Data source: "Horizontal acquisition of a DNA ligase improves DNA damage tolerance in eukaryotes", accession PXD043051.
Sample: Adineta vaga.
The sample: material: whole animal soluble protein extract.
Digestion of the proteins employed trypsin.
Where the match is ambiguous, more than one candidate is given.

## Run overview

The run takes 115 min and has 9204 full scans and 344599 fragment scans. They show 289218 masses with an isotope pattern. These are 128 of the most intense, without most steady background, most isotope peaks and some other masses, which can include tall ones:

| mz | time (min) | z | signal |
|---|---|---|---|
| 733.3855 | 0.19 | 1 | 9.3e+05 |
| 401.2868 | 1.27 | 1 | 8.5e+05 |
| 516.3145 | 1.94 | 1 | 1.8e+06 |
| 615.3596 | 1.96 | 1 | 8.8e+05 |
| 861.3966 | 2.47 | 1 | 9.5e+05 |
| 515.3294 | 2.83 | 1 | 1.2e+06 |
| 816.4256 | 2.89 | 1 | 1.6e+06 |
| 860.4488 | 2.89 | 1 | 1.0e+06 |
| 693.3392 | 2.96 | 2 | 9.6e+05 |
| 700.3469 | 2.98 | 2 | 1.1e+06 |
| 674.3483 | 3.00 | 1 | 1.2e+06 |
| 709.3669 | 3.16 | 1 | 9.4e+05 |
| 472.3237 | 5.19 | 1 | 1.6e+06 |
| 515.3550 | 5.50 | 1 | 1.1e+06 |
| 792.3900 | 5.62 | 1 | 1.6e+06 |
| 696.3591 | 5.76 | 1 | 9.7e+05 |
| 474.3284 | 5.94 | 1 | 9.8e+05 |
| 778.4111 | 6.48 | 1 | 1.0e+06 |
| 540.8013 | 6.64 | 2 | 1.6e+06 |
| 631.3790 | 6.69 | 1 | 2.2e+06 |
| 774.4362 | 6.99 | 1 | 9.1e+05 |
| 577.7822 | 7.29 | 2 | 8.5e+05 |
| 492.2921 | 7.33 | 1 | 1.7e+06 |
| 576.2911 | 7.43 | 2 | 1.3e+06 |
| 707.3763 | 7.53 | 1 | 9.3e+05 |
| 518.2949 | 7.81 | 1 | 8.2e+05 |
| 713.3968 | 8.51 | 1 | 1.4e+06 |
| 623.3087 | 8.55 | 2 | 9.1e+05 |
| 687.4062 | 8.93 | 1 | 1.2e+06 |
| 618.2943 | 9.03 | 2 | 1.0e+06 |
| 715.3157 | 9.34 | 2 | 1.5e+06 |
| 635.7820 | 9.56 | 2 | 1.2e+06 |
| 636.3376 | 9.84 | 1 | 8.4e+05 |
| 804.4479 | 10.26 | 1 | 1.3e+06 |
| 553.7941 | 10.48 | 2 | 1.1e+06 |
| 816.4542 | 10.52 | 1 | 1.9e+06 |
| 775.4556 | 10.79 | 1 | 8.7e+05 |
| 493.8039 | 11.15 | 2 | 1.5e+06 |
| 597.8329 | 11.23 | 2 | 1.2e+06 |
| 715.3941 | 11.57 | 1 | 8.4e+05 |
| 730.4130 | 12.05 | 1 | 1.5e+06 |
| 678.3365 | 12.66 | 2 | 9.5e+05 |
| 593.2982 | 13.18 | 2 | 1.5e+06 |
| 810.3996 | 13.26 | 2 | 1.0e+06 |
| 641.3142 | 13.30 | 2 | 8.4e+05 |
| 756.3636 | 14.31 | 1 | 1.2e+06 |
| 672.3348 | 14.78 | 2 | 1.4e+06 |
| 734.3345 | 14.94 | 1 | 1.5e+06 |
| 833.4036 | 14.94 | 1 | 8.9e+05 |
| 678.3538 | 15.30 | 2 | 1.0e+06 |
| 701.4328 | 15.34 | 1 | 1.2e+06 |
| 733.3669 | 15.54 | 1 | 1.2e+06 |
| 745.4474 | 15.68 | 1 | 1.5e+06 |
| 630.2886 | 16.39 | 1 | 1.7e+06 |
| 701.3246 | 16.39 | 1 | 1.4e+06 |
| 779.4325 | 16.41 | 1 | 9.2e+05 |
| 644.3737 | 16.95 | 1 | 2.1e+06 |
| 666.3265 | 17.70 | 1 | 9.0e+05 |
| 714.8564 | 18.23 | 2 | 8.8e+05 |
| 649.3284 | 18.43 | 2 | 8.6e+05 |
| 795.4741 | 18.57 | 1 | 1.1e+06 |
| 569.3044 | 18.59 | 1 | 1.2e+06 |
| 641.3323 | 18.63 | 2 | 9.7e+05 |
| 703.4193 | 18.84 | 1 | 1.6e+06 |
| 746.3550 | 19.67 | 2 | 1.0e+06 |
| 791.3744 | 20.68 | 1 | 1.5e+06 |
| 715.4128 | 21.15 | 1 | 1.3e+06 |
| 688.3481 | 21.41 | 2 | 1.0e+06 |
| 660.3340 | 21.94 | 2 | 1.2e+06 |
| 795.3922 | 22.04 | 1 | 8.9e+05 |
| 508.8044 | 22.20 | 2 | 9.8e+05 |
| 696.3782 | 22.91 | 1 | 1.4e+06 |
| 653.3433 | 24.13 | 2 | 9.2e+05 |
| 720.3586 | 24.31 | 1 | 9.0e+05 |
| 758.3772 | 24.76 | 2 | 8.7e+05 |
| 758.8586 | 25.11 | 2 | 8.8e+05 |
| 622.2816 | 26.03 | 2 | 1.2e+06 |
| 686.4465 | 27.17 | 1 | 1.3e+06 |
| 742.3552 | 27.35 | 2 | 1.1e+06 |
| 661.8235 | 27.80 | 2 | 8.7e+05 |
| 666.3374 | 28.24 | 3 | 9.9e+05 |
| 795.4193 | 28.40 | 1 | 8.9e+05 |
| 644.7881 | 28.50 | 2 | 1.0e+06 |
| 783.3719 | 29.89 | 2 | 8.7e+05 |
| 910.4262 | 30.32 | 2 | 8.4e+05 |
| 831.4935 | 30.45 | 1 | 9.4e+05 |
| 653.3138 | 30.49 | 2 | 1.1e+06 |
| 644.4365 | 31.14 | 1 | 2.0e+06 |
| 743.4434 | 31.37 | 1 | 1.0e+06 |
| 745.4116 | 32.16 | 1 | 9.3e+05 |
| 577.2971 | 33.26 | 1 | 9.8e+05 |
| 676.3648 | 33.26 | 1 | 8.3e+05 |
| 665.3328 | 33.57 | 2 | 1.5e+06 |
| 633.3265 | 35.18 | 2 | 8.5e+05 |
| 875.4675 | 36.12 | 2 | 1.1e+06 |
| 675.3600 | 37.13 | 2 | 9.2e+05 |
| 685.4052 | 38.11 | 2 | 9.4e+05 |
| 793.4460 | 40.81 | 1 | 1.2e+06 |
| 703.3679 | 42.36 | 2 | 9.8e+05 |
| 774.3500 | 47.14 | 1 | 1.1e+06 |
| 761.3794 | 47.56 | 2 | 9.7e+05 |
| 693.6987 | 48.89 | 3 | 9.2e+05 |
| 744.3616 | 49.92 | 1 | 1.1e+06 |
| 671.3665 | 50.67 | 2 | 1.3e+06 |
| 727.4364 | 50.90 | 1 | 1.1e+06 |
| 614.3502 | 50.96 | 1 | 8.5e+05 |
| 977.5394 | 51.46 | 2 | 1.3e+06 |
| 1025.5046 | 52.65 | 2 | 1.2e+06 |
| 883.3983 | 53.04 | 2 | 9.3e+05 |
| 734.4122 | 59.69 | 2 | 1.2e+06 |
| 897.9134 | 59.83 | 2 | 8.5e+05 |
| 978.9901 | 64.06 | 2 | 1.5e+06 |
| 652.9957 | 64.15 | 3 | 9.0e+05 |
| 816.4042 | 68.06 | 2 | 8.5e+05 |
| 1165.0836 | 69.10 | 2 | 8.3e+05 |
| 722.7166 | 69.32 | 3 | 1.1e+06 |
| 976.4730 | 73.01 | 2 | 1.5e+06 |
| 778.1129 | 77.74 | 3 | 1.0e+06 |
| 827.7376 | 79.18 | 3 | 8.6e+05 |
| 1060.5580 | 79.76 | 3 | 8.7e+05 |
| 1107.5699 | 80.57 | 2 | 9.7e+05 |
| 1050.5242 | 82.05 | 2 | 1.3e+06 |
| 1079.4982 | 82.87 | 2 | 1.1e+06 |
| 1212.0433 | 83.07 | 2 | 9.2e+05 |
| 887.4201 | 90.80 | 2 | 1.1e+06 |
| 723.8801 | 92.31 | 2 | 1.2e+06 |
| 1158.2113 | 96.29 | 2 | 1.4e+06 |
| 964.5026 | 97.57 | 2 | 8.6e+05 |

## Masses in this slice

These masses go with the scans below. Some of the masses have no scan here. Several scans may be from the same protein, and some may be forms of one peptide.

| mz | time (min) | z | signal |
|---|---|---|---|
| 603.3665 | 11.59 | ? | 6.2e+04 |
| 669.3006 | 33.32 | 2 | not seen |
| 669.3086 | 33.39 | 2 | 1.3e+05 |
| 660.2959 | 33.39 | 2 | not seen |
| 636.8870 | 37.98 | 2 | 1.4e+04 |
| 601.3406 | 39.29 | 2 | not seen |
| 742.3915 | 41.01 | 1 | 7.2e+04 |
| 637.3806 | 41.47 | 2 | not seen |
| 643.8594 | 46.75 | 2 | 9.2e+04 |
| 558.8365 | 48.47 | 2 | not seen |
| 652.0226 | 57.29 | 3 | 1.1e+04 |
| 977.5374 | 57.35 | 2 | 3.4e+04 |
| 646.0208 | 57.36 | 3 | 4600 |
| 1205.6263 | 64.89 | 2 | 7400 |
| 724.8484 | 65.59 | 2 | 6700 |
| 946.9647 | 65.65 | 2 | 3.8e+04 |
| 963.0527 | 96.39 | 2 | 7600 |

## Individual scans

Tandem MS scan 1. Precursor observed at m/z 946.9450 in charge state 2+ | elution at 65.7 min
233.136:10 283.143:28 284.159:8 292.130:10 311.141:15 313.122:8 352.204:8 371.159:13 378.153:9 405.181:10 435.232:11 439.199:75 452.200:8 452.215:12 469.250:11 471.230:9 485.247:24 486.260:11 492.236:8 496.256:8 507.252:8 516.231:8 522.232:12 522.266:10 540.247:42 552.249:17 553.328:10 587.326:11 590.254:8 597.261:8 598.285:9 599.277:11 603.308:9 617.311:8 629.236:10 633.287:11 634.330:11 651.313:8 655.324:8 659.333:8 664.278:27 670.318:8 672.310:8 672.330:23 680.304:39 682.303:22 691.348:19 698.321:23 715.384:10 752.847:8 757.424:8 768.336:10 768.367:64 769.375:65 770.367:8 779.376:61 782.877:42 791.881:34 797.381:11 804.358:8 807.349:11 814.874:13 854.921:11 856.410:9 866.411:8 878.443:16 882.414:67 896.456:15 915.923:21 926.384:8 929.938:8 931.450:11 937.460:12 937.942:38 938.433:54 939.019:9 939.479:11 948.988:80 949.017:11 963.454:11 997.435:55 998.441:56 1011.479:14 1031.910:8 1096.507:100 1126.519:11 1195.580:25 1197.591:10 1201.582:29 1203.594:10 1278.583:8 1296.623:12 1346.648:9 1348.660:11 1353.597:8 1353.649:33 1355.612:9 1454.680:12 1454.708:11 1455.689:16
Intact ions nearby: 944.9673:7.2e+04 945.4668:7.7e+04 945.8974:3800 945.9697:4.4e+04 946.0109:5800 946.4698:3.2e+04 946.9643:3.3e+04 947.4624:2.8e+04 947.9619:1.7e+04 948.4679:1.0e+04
Peptide call: YFQTGTVVDNPADFYR, 99%
Source protein: Fcf2 pre-rRNA processing C-terminal domain-containing protein (EDS130_LOCUS11727, A0A814CEL5, Adineta ricciae)
What each peak is: 283.143 = a2, 311.141 = b2, 439.199 = b3, 485.247 = y3, 522.232 = b4-H2O, 540.247 = b4, 597.261 = b5, 598.285 = y10++, 670.318 = a6, 680.304 = b6-H2O, 698.321 = b6, 768.367 = y6, 779.376 = b7-H2O, 782.877 = y14-H2O++, 791.881 = y14++, 797.381 = b7, 856.410 = y15-H2O++, 878.443 = b8-H2O, 882.414 = y7, 896.456 = b8, 937.942 = parent-H2O++, 938.433 = parent-NH3++, 997.435 = y8, 998.441 = y8 isotope, 1011.479 = b9, 1096.507 = y9, 1195.580 = y10, 1296.623 = y11, 1353.649 = y12, 1454.680 = y13, 1455.689 = y13 isotope

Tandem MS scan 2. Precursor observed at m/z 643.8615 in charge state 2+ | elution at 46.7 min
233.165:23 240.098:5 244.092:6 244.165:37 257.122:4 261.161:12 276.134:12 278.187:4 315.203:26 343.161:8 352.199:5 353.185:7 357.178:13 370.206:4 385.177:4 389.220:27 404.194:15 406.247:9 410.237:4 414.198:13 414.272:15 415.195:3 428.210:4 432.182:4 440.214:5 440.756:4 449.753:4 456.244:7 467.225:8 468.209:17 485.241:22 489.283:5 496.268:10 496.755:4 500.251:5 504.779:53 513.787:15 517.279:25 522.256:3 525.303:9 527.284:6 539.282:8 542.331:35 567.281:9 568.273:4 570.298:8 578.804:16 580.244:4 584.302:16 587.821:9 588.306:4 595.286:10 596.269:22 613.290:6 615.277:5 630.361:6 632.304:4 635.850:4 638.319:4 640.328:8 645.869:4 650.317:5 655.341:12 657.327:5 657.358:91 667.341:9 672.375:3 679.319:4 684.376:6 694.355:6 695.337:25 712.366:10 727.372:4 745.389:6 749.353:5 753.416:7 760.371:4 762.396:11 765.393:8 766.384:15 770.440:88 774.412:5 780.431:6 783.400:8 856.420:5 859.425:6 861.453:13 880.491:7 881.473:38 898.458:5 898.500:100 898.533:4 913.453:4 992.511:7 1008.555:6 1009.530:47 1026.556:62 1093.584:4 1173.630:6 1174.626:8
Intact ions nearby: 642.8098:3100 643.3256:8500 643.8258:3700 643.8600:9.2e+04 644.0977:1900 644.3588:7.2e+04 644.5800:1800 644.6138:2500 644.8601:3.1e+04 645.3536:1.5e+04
Peptide call: LFQQIDQVAPK, 99%
Source protein: Hydroxyacyl-coenzyme A dehydrogenase, mitochondrial (EDS130_LOCUS19973, A0A814P6M6, Adineta ricciae)
What each peak is: 233.165 = a2, 244.092 = int. DQ, 244.165 = y2, 261.161 = b2, 276.134 = int. FQ, 315.203 = y3, 343.161 = int. DQV, 357.178 = int. QID, 370.206 = int. QQI, 389.220 = b3, 404.194 = int. FQQ, 414.198 = int. DQVA, 414.272 = y4, 449.753 = y8++, 456.244 = int. IDQV, 489.283 = a4, 500.251 = b4-NH3, 504.779 = y9-H2O++, 513.787 = y9++, 517.279 = b4, 525.303 = y5-NH3, 542.331 = y5, 578.804 = y10-NH3++, 630.361 = b5, 640.328 = y6-NH3, 657.358 = y6, 727.372 = b6-H2O, 745.389 = b6, 753.416 = y7-NH3, 770.440 = y7, 856.420 = b7-NH3, 880.491 = y8-H2O, 881.473 = y8-NH3, 898.500 = y8, 1008.555 = y9-H2O, 1009.530 = y9-NH3, 1026.556 = y9, 1173.630 = y10, 1174.626 = y10 isotope

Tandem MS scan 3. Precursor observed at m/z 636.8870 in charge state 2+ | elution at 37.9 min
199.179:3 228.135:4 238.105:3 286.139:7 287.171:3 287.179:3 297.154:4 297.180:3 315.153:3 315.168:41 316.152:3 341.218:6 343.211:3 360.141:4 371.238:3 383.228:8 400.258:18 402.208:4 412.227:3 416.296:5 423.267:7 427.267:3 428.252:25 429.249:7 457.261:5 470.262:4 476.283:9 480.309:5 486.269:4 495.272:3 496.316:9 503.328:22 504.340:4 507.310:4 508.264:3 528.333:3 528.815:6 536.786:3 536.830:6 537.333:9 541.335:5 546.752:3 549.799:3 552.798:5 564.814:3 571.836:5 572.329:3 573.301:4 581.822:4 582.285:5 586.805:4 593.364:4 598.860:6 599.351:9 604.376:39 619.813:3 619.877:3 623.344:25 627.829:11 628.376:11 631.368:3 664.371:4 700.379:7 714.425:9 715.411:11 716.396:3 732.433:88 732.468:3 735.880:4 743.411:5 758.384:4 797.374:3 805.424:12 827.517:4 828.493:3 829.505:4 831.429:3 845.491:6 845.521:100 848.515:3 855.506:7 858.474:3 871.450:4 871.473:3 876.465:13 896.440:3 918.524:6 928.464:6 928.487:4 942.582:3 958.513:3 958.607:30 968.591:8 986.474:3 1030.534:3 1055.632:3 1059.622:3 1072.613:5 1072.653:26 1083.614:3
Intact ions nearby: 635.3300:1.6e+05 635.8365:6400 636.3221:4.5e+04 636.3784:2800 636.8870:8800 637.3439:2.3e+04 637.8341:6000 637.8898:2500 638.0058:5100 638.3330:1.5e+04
Peptide call: SLNIIQTSLKR, 99%
Source protein: Hydroxyacyl-coenzyme A dehydrogenase, mitochondrial (EDS130_LOCUS19973, A0A814P6M6, Adineta ricciae)
What each peak is: 228.135 = int. LN, 287.171 = a3, 297.154 = b3-H2O, 315.168 = b3, 341.218 = int. LNI, 400.258 = a4, 416.296 = y3, 423.267 = y7++, 428.252 = b4, 503.328 = y4, 536.830 = y9++, 541.335 = b5, 593.364 = y10++, 604.376 = y5, 628.376 = parent-NH3++, 714.425 = y6-H2O, 715.411 = y6-NH3, 732.433 = y6, 827.517 = y7-H2O, 828.493 = y7-NH3, 845.521 = y7, 958.607 = y8, 1055.632 = y9-NH3, 1072.653 = y9

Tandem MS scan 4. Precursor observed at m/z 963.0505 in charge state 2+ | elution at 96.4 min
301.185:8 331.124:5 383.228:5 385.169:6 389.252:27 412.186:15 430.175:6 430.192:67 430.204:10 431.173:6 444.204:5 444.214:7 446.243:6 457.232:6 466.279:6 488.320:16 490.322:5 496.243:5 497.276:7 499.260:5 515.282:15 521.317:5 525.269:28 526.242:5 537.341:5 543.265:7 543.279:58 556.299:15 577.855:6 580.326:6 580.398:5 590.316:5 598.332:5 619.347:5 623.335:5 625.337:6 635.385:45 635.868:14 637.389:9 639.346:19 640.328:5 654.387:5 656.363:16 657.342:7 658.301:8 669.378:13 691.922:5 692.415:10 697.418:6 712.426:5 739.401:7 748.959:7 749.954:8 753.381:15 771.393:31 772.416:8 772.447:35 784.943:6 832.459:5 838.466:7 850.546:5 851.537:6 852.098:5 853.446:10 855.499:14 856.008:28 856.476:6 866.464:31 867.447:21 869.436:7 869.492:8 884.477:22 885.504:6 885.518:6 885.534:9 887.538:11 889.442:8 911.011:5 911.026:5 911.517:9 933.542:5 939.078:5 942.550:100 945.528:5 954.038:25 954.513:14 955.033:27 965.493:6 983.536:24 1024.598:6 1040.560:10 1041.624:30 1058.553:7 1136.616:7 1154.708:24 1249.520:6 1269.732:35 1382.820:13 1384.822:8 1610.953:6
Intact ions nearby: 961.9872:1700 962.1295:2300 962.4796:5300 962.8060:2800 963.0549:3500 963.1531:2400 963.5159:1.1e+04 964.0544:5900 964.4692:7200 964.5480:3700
Peptide call: NTVDILDLVGLHFVITR, 99%
Source protein: BOS complex subunit TMEM147 (IZO911_LOCUS41071, A0A819QJJ2, Adineta steineri)
What each peak is: 389.252 = y3, 412.186 = b4-H2O, 430.192 = b4, 457.232 = int. DILD, 488.320 = y4, 515.282 = a5, 521.317 = y9++, 525.269 = b5-H2O, 543.279 = b5, 577.855 = y10++, 635.385 = y5, 639.346 = b6-NH3, 656.363 = b6, 691.922 = y12++, 753.381 = b7-H2O, 771.393 = b7, 772.447 = y6, 855.499 = y15++, 856.008 = y15++ isotope, 856.476 = a8, 866.464 = b8-H2O, 867.447 = b8-NH3, 884.477 = b8, 885.534 = y7, 942.550 = y8, 954.038 = parent-H2O++, 983.536 = b9, 1024.598 = y9-NH3, 1040.560 = b10, 1041.624 = y9, 1136.616 = b11-NH3, 1154.708 = y10, 1269.732 = y11, 1382.820 = y12, 1610.953 = y14

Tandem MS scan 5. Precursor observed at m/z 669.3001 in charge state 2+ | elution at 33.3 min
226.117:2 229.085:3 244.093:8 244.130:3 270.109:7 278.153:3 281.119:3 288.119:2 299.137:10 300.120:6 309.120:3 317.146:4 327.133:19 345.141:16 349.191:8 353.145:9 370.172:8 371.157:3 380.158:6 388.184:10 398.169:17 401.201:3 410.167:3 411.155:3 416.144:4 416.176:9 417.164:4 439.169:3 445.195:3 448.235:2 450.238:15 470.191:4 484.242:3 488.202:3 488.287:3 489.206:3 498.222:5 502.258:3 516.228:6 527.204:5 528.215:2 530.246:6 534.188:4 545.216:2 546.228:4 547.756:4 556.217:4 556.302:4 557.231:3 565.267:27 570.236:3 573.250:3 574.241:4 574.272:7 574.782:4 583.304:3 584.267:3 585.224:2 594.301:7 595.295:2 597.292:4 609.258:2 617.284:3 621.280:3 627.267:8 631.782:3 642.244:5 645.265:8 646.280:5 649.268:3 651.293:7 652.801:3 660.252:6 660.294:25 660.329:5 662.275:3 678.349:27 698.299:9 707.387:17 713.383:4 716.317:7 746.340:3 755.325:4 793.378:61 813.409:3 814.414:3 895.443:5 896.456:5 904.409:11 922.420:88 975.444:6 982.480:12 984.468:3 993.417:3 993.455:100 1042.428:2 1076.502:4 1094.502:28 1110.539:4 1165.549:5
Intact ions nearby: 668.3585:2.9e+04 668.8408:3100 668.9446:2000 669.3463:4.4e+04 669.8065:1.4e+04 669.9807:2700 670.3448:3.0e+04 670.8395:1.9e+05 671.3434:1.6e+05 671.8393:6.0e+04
Peptide call: GDATAEDIDTAMK, 99%
Source protein: Hydroxyacyl-coenzyme A dehydrogenase, mitochondrial (EDS130_LOCUS19973, A0A814P6M6, Adineta ricciae)
What each peak is: 226.117 = int. ATA-H2O, 244.093 = b3, 244.130 = int. ATA, 270.109 = int. DAT-H2O, 278.153 = y2, 288.119 = int. DAT, 317.146 = a4, 327.133 = b4-H2O, 345.141 = b4, 349.191 = y3, 388.184 = y7-H2O++, 398.169 = b5-H2O, 401.201 = int. IDTA, 416.176 = b5, 417.164 = int. TAED, 445.195 = int. DIDT, 450.238 = y4, 545.216 = b6, 547.756 = y10++, 565.267 = y5, 574.272 = y11-H2O++, 631.782 = y12-H2O++, 642.244 = b7-H2O, 660.252 = b7, 660.294 = parent-H2O++, 678.349 = y6, 755.325 = b8-H2O, 793.378 = y7, 904.409 = y8-H2O, 922.420 = y8, 975.444 = y9-H2O, 993.455 = y9, 1042.428 = b11-H2O, 1076.502 = y10-H2O, 1094.502 = y10, 1165.549 = y11

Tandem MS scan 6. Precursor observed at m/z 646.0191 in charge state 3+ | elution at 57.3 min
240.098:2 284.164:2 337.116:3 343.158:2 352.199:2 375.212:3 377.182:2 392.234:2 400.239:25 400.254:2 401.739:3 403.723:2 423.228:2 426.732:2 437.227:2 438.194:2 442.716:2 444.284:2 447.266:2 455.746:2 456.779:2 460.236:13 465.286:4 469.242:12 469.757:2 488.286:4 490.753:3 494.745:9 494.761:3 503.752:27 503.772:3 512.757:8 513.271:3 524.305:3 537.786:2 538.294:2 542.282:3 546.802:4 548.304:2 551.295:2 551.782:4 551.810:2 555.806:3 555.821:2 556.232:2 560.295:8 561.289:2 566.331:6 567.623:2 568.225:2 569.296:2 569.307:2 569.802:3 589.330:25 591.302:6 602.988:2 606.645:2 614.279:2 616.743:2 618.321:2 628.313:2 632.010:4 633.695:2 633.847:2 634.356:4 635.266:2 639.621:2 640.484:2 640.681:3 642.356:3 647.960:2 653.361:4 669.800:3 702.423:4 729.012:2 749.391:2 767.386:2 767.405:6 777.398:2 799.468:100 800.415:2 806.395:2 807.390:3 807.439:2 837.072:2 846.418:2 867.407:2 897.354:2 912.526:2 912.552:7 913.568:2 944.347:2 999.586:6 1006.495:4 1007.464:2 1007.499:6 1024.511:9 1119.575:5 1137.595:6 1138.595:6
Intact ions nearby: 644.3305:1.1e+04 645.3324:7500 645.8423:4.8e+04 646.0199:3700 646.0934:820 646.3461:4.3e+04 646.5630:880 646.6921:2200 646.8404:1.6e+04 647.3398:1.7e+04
Peptide call: HTILTSNT[Dehydrated]SSLPITEIAR, 55% or HTILTSNTS[Dehydrated]SLPITEIAR, 35%
The fragments leave the site open.
Source protein: Hydroxyacyl-coenzyme A dehydrogenase, mitochondrial (EDS130_LOCUS19973, A0A814P6M6, Adineta ricciae)
What each peak is under the best match: 352.199 = b3, 400.239 = y7++, 447.266 = b4-H2O, 456.779 = y8++, 460.236 = b9-H2O++, 465.286 = b4, 469.242 = b9++, 488.286 = y4, 503.752 = b10-H2O++, 512.757 = b10++, 560.295 = b11-H2O++, 566.331 = b5, 569.296 = b11++, 589.330 = y5, 633.847 = y12-NH3++, 642.356 = y12++, 653.361 = b6, 702.423 = y6, 749.391 = b7-H2O, 767.405 = b7, 799.468 = y7, 912.552 = y8, 999.586 = y9, 1006.495 = b10-H2O, 1024.511 = b10, 1119.575 = b11-H2O, 1137.595 = b11, 1138.595 = b11 isotope

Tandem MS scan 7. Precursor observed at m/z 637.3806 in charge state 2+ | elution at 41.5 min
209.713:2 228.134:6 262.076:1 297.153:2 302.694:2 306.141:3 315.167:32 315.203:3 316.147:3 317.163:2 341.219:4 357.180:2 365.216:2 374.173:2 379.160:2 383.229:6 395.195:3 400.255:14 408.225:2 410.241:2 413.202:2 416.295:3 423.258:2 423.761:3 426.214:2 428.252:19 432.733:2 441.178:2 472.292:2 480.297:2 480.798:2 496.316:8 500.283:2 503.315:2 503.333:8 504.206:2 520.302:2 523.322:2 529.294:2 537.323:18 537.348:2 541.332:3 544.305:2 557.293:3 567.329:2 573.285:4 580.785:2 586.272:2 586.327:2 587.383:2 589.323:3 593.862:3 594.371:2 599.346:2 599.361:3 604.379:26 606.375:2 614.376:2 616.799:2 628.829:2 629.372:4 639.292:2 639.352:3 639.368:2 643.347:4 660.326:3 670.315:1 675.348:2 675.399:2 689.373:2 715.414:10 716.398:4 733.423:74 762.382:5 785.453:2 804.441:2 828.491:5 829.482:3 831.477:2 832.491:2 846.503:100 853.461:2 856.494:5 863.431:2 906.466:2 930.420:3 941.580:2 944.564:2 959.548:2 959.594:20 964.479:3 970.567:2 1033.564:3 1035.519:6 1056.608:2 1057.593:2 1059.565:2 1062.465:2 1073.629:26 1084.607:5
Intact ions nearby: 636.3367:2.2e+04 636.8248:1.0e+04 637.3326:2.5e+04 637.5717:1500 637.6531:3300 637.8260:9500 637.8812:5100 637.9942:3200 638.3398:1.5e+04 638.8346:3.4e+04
Relative to scan 3, this peptide measures about 0.99 Da heavier. The peaks in common include that scan's b3, b4, b5, y3, y4 and y5. Shifted by that mass, divided by the ion's charge: scan 3's y6 to 733.423, y7 to 846.503, y7++ to 423.761, y8 to 959.594, y9 to 1073.629.
Peptide call: SLNIIQ[Deamidated]TSLKR, 55% or SLNIIETSLKR, 45%
More than one sequence is compatible with the scan.
Source protein: Hydroxyacyl-coenzyme A dehydrogenase, mitochondrial (EDS130_LOCUS19973, A0A814P6M6, Adineta ricciae), if the peptide is right
What each peak is under the best match: 228.134 = int. LN, 297.153 = b3-H2O, 302.694 = y5++, 315.167 = b3, 341.219 = int. LNI, 400.255 = a4, 410.241 = b4-H2O, 416.295 = y3, 423.761 = y7++, 428.252 = b4, 480.297 = y8++, 480.798 = y8++ isotope, 503.333 = y4, 523.322 = b5-H2O, 537.323 = y9++, 541.332 = b5, 593.862 = y10++, 604.379 = y5, 715.414 = y6-H2O, 716.398 = y6-NH3, 733.423 = y6, 828.491 = y7-H2O, 829.482 = y7-NH3, 846.503 = y7, 941.580 = y8-H2O, 959.594 = y8, 1056.608 = y9-NH3, 1073.629 = y9

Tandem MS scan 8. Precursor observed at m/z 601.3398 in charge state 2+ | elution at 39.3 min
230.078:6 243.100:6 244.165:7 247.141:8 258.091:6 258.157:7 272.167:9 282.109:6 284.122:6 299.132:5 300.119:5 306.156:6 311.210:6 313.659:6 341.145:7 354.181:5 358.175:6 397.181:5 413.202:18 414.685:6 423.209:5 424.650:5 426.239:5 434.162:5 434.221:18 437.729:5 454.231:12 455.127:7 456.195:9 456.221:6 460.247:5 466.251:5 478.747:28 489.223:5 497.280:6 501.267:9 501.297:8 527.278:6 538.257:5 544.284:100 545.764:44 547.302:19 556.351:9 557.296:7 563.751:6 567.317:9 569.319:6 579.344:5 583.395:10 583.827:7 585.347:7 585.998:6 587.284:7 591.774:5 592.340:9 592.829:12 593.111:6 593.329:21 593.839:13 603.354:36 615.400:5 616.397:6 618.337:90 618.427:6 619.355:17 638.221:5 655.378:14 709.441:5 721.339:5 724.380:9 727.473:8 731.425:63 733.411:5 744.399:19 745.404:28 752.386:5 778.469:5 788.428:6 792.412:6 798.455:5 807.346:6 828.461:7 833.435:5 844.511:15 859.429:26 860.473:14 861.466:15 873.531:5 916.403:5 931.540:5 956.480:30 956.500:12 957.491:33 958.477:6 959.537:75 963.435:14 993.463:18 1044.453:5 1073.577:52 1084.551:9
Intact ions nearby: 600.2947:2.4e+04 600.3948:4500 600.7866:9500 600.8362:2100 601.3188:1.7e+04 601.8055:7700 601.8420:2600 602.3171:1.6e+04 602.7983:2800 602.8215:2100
Peptide call: KNDLLAIQMR, 90% or KNDLIAIQMR, 10%
These differ only by I and L, which have the same mass.
Source protein: Fcf2 pre-rRNA processing C-terminal domain-containing protein (EDS130_LOCUS11727, A0A814CEL5, Adineta ricciae)
What each peak is under the best match: 306.156 = y2, 341.145 = b3-NH3, 358.175 = b3, 434.221 = y3, 454.231 = b4-NH3, 547.302 = y4, 567.317 = b5-NH3, 592.340 = parent-H2O++, 592.829 = parent-NH3++, 618.337 = y5, 655.378 = b6, 731.425 = y6, 844.511 = y7, 959.537 = y8, 1073.577 = y9

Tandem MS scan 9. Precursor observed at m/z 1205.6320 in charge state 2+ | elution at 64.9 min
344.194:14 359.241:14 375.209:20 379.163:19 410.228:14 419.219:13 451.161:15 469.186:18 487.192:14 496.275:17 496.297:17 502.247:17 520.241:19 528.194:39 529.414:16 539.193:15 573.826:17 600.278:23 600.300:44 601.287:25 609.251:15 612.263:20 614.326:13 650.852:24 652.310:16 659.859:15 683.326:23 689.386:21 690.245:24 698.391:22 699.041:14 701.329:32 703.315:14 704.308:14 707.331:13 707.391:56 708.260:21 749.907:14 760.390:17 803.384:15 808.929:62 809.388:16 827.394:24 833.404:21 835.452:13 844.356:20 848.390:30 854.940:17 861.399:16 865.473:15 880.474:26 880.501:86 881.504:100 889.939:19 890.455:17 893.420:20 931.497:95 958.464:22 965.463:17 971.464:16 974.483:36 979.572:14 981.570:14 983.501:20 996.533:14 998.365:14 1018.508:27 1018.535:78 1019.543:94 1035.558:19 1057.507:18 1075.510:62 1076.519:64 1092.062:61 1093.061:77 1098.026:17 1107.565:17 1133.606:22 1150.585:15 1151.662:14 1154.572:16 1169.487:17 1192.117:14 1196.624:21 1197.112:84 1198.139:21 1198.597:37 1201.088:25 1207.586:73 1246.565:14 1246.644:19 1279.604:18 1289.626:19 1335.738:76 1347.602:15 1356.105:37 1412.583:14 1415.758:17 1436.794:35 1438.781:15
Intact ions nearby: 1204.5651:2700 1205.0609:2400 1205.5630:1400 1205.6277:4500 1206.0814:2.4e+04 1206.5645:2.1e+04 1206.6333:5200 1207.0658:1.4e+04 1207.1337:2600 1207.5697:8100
Peptide call: no confident match

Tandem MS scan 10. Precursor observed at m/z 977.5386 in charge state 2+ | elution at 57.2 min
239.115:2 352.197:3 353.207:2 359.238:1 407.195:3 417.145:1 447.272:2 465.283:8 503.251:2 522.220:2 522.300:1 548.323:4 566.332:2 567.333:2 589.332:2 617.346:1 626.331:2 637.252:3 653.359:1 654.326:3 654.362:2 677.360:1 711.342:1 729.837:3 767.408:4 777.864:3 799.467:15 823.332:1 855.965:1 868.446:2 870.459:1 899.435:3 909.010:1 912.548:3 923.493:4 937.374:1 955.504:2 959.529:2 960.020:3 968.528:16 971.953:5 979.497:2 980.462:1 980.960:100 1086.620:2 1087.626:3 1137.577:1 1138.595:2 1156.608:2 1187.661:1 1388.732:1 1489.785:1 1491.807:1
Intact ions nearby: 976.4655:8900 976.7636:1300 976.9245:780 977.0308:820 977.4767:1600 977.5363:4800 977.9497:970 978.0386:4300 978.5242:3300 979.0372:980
Peptide call: HTILTSNTSSLPITEIAR, 99%
Source protein: Hydroxyacyl-coenzyme A dehydrogenase, mitochondrial (EDS130_LOCUS19973, A0A814P6M6, Adineta ricciae)
What each peak is: 239.115 = b2, 352.197 = b3, 359.238 = y3, 447.272 = b4-H2O, 465.283 = b4, 548.323 = b5-H2O, 566.332 = b5, 589.332 = y5, 653.359 = b6, 767.408 = b7, 799.467 = y7, 868.446 = b8, 909.010 = y17++, 912.548 = y8, 968.528 = parent-H2O++, 1086.620 = y10, 1137.577 = b11-H2O, 1138.595 = b11-NH3, 1187.661 = y11, 1388.732 = y13, 1489.785 = y14

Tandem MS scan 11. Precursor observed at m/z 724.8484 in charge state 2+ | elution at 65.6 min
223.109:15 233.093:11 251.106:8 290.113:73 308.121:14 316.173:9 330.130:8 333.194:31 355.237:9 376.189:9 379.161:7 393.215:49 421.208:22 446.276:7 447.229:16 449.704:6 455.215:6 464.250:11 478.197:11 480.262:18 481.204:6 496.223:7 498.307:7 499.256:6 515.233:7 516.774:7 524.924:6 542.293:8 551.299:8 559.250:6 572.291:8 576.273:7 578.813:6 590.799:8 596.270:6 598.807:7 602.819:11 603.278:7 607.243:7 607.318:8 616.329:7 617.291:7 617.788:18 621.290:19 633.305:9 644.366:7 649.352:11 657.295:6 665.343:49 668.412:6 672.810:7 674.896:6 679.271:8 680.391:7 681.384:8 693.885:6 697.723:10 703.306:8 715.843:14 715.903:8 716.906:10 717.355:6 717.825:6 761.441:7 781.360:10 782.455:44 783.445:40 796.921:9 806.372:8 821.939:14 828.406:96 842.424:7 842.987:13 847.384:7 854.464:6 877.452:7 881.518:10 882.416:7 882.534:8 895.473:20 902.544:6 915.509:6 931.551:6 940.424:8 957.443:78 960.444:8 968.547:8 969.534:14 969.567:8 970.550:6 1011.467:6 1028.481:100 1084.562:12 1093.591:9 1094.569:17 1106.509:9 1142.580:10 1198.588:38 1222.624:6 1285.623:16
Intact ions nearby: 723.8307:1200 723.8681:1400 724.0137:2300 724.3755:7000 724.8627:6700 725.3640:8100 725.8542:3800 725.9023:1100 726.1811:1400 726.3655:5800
Peptide call: YSGLAEYNAFWK, 99%
Source protein: BOS complex subunit TMEM147 (IZO911_LOCUS41071, A0A819QJJ2, Adineta steineri)
What each peak is: 223.109 = a2, 233.093 = b2-H2O, 251.106 = b2, 290.113 = b3-H2O, 308.121 = b3, 333.194 = y2, 393.215 = a4, 421.208 = b4, 478.197 = int. AEYN, 480.262 = y3, 496.223 = int. YNAF, 551.299 = y4, 590.799 = y10-H2O++, 603.278 = b6-H2O, 621.290 = b6, 665.343 = y5, 715.843 = parent-H2O++, 828.406 = y6, 940.424 = y7-NH3, 957.443 = y7, 1011.467 = y8-NH3, 1028.481 = y8, 1198.588 = y10, 1285.623 = y11

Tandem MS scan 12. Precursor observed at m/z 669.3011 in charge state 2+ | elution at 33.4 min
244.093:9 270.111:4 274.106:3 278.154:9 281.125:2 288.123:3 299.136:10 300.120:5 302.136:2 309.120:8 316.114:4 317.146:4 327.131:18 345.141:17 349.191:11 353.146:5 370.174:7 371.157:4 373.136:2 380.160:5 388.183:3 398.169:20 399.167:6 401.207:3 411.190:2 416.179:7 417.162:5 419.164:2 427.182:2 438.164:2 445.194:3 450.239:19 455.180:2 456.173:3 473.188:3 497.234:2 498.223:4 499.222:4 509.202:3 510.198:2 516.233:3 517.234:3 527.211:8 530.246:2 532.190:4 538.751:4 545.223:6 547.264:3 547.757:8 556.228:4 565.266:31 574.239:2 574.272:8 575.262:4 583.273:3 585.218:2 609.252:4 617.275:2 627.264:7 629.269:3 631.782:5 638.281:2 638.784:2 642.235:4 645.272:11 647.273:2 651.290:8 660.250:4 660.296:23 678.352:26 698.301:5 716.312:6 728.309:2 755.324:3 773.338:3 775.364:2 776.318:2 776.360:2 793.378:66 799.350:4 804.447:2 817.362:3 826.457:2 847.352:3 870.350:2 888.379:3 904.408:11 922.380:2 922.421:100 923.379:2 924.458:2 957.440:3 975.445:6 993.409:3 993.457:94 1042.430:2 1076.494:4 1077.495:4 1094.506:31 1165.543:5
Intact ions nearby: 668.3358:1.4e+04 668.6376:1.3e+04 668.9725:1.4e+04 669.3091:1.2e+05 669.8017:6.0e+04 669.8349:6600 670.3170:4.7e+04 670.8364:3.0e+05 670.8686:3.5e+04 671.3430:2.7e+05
The same precursor as scan 5 and at about the same time. The peaks in common include scan 5's y5, y6, y7, y8, y9, y10, y10++ and y11.
Peptide call: GDATAEDIDTAMK, 99%
Source protein: Hydroxyacyl-coenzyme A dehydrogenase, mitochondrial (EDS130_LOCUS19973, A0A814P6M6, Adineta ricciae)
What each peak is: 244.093 = b3, 278.154 = y2, 302.136 = int. TAE, 316.114 = int. AED, 317.146 = a4, 327.131 = b4-H2O, 345.141 = b4, 349.191 = y3, 388.183 = y7-H2O++, 398.169 = b5-H2O, 401.207 = int. IDTA, 416.179 = b5, 417.162 = int. TAED, 445.194 = int. DIDT, 450.239 = y4, 473.188 = int. EDID, 497.234 = y9++, 527.211 = b6-H2O, 538.751 = y10-H2O++, 545.223 = b6, 547.757 = y10++, 565.266 = y5, 574.272 = y11-H2O++, 583.273 = y11++, 631.782 = y12-H2O++, 642.235 = b7-H2O, 660.250 = b7, 660.296 = parent-H2O++, 678.352 = y6, 755.324 = b8-H2O, 773.338 = b8, 775.364 = y7-H2O, 793.378 = y7, 870.350 = b9-H2O, 904.408 = y8-H2O, 922.421 = y8, 975.445 = y9-H2O, 993.457 = y9, 1042.430 = b11-H2O, 1076.494 = y10-H2O, 1077.495 = y10-H2O isotope, 1094.506 = y10, 1165.543 = y11

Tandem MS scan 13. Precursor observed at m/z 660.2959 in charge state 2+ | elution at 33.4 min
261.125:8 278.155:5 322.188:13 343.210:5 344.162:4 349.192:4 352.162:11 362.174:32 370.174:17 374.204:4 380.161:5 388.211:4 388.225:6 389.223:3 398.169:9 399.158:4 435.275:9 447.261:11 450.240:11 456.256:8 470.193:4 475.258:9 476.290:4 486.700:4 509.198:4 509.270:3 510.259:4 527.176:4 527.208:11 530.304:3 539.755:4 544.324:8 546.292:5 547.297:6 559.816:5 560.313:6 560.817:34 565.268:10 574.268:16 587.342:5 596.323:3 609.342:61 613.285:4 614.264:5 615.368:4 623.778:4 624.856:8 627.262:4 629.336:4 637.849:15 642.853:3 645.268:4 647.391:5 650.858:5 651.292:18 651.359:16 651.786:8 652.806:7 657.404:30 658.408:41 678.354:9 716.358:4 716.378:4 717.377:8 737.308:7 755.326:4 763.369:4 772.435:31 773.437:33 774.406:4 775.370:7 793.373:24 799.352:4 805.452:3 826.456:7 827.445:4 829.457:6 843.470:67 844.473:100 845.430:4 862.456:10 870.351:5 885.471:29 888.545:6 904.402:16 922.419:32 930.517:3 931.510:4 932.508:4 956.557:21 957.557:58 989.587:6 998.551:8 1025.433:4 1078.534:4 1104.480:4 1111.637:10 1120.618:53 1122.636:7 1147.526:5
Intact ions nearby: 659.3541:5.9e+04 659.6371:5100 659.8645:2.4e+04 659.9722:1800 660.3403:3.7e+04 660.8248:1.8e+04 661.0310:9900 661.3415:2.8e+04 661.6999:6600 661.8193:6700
Against scan 5, the neutral mass is about 18.01 Da lighter. The peaks in common include scan 5's y2, y3, y4, y5, y6, y7 and y8. Shifted by that mass: scan 5's b5 to 398.169, b6 to 527.208, y11 to 1147.526.
Peptide call: GDAT[Dehydrated]AEDIDTAMK, 80% or GD[Dehydrated]ATAEDIDTAMK, 5%
The fragments leave the site open.
Source protein: Hydroxyacyl-coenzyme A dehydrogenase, mitochondrial (EDS130_LOCUS19973, A0A814P6M6, Adineta ricciae)
What each peak is under the best match: 261.125 = y2-NH3, 278.155 = y2, 349.192 = y3, 370.174 = a5, 380.161 = b5-H2O, 398.169 = b5, 450.240 = y4, 509.198 = b6-H2O, 527.208 = b6, 565.268 = y5, 574.268 = y11++, 651.292 = parent-H2O++, 651.786 = parent-NH3++, 678.354 = y6, 737.308 = b8-H2O, 755.326 = b8, 775.370 = y7-H2O, 793.373 = y7, 870.351 = b9, 904.402 = y8-H2O, 922.419 = y8, 1147.526 = y11

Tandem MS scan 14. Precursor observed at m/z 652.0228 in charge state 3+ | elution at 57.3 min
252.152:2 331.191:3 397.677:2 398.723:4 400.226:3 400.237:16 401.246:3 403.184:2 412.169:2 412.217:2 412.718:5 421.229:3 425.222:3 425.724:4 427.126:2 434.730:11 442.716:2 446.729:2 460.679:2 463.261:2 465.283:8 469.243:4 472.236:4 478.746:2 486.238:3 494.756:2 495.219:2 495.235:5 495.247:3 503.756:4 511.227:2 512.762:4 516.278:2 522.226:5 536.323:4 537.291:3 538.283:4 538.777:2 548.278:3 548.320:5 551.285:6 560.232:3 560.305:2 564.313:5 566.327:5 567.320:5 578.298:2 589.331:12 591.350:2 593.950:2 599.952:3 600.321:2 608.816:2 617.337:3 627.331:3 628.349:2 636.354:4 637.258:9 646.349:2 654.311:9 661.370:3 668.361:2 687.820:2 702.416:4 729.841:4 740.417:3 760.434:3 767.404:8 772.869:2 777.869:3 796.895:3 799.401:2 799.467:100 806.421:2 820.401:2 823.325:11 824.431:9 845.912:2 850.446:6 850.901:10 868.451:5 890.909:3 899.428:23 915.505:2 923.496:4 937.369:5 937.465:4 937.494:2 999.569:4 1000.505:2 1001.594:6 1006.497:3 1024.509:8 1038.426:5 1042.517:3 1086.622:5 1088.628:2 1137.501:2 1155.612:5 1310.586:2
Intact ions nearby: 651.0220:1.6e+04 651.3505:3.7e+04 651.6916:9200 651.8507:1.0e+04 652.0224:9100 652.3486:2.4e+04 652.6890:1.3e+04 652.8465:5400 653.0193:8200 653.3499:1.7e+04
The same neutral mass as scan 10, at another charge and at about the same time. The peaks in common include scan 10's b4, b5, b7, b8, y5, y7 and y10.
Peptide call: HTILTSNTSSLPITEIAR, 99%
Source protein: Hydroxyacyl-coenzyme A dehydrogenase, mitochondrial (EDS130_LOCUS19973, A0A814P6M6, Adineta ricciae)
What each peak is: 400.237 = y7++, 425.724 = b8-H2O++, 434.730 = b8++, 465.283 = b4, 469.243 = b9-H2O++, 512.762 = b10-H2O++, 548.320 = b5-H2O, 566.327 = b5, 578.298 = b11++, 589.331 = y5, 646.349 = parent-NH3+++, 702.416 = y6, 767.404 = b7, 799.467 = y7, 850.446 = b8-H2O, 868.451 = b8, 937.465 = b9-H2O, 1024.509 = b10-H2O, 1042.517 = b10, 1086.622 = y10, 1155.612 = b11

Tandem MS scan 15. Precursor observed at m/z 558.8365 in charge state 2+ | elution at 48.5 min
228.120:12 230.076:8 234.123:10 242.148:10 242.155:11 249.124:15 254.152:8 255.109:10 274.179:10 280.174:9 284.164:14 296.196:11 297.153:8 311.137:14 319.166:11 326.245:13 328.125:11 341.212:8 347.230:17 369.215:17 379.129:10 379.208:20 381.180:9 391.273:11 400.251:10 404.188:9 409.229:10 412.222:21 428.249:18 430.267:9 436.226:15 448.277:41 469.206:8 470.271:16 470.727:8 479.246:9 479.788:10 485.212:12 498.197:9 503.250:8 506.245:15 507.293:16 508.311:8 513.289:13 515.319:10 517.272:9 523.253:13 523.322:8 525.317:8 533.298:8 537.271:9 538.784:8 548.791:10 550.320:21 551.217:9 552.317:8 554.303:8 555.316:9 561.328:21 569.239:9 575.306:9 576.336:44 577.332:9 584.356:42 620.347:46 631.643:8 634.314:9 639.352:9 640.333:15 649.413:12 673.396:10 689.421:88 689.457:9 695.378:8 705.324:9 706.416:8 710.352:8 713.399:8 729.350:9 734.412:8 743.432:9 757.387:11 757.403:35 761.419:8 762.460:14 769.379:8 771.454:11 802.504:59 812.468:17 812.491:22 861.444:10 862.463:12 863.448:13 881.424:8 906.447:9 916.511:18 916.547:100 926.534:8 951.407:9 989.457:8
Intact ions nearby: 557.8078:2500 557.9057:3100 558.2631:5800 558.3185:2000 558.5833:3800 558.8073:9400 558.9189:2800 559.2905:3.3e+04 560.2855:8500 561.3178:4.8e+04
Compared with scan 3, this peptide measures about 156.10 Da lighter. Shared peaks include that scan's b4. Moved by the same mass: scan 3's y4 to 347.230 (y3 here), y5 to 448.277 (y4 here), y6 to 576.336 (y5 here), y7 to 689.421 (y6 here), y8 to 802.504 (y7 here).
Peptide call: SLNIIQTSLK, 98%
Source protein: Hydroxyacyl-coenzyme A dehydrogenase, mitochondrial (EDS130_LOCUS19973, A0A814P6M6, Adineta ricciae)
What each peak is: 297.153 = b3-H2O, 347.230 = y3, 428.249 = b4, 430.267 = y4-H2O, 448.277 = y4, 515.319 = y9++, 523.322 = b5-H2O, 550.320 = parent-NH3++, 576.336 = y5, 689.421 = y6, 802.504 = y7, 916.547 = y8

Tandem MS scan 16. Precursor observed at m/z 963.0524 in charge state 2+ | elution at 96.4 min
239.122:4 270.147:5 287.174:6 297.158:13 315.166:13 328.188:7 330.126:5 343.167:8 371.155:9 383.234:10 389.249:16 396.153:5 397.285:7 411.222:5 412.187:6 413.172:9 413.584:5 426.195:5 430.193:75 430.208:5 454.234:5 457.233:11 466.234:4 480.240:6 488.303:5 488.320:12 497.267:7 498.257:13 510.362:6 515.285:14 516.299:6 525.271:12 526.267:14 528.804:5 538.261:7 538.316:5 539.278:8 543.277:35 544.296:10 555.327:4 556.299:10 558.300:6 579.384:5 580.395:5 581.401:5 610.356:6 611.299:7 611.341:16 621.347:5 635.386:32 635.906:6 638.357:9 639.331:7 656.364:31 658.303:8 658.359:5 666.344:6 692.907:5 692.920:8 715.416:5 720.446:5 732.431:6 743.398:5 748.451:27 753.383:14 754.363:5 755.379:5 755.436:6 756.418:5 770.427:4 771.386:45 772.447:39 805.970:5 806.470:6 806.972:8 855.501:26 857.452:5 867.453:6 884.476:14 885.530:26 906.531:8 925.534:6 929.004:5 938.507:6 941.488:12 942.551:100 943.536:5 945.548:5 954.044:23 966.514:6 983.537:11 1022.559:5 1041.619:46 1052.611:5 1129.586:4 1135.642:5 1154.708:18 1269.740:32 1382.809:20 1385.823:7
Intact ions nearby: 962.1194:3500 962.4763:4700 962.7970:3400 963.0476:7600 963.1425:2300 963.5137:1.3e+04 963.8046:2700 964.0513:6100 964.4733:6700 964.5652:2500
Same precursor as scan 4 and at about the same time. Recurring here: scan 4's y6, y7, y8, y9, y10, y11, y12 and y15++.
Peptide call: NTVDILDLVGLHFVITR, 99%
Source protein: BOS complex subunit TMEM147 (IZO911_LOCUS41071, A0A819QJJ2, Adineta steineri)
What each peak is: 287.174 = a3, 297.158 = b3-H2O, 315.166 = b3, 328.188 = int. VDI, 389.249 = y3, 412.187 = b4-H2O, 413.172 = b4-NH3, 430.193 = b4, 488.320 = y4, 515.285 = a5, 525.271 = b5-H2O, 543.277 = b5, 635.386 = y5, 638.357 = b6-H2O, 639.331 = b6-NH3, 656.364 = b6, 743.398 = a7, 748.451 = y13++, 753.383 = b7-H2O, 754.363 = b7-NH3, 771.386 = b7, 772.447 = y6, 805.970 = y14++, 806.470 = y14++ isotope, 806.972 = y14++ 2nd isotope, 855.501 = y15++, 867.453 = b8-NH3, 884.476 = b8, 885.530 = y7, 925.534 = y8-NH3, 942.551 = y8, 954.044 = parent-H2O++, 966.514 = b9-NH3, 983.537 = b9, 1022.559 = b10-H2O, 1041.619 = y9, 1135.642 = b11-H2O, 1154.708 = y10, 1269.740 = y11, 1382.809 = y12

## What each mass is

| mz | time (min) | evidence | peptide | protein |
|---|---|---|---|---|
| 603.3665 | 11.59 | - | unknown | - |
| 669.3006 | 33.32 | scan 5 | GDATAEDIDTAMK | Hydroxyacyl-coenzyme A dehydrogenase, mitochondrial (A0A814P6M6) |
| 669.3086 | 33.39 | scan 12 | GDATAEDIDTAMK | Hydroxyacyl-coenzyme A dehydrogenase, mitochondrial (A0A814P6M6) |
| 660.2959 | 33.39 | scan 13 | GDAT[Dehydrated]AEDIDTAMK (site uncertain) | Hydroxyacyl-coenzyme A dehydrogenase, mitochondrial (A0A814P6M6) |
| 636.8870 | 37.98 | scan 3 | SLNIIQTSLKR | Hydroxyacyl-coenzyme A dehydrogenase, mitochondrial (A0A814P6M6) |
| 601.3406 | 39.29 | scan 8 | KNDLLAIQMR | Fcf2 pre-rRNA processing C-terminal domain-containing protein (A0A814CEL5) |
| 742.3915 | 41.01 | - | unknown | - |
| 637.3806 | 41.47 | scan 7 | SLNIIQ[Deamidated]TSLKR (uncertain) | Hydroxyacyl-coenzyme A dehydrogenase, mitochondrial (A0A814P6M6), if the peptide is right |
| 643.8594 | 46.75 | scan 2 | LFQQIDQVAPK | Hydroxyacyl-coenzyme A dehydrogenase, mitochondrial (A0A814P6M6) |
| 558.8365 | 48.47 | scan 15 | SLNIIQTSLK | Hydroxyacyl-coenzyme A dehydrogenase, mitochondrial (A0A814P6M6) |
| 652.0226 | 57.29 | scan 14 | HTILTSNTSSLPITEIAR | Hydroxyacyl-coenzyme A dehydrogenase, mitochondrial (A0A814P6M6) |
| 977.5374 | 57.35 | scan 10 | HTILTSNTSSLPITEIAR | Hydroxyacyl-coenzyme A dehydrogenase, mitochondrial (A0A814P6M6) |
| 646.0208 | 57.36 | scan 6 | HTILTSNT[Dehydrated]SSLPITEIAR (site uncertain) | Hydroxyacyl-coenzyme A dehydrogenase, mitochondrial (A0A814P6M6) |
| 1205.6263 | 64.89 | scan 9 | unknown | - |
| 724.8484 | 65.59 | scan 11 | YSGLAEYNAFWK | BOS complex subunit TMEM147 (A0A819QJJ2) |
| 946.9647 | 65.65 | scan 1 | YFQTGTVVDNPADFYR | Fcf2 pre-rRNA processing C-terminal domain-containing protein (A0A814CEL5) |
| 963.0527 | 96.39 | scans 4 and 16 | NTVDILDLVGLHFVITR | BOS complex subunit TMEM147 (A0A819QJJ2) |

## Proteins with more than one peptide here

- Scans 1 and 8: 2 peptides of Fcf2 pre-rRNA processing C-terminal domain-containing protein (EDS130_LOCUS11727, A0A814CEL5, Adineta ricciae). These scans cover residues 96-105 and 126-141 of its 195 residues.
- Scans 2, 3, 5, 6, 10, 12, 13, 14 and 15: 5 peptides of Hydroxyacyl-coenzyme A dehydrogenase, mitochondrial (EDS130_LOCUS19973, A0A814P6M6, Adineta ricciae). These scans cover residues 57-67, 121-149 and 228-240 of its 306 residues. Scan 7 may belong here too.
- Scans 4, 11 and 16: 2 peptides of BOS complex subunit TMEM147 (IZO911_LOCUS41071, A0A819QJJ2, Adineta steineri). These scans cover residues 23-34 and 75-91 of its 224 residues.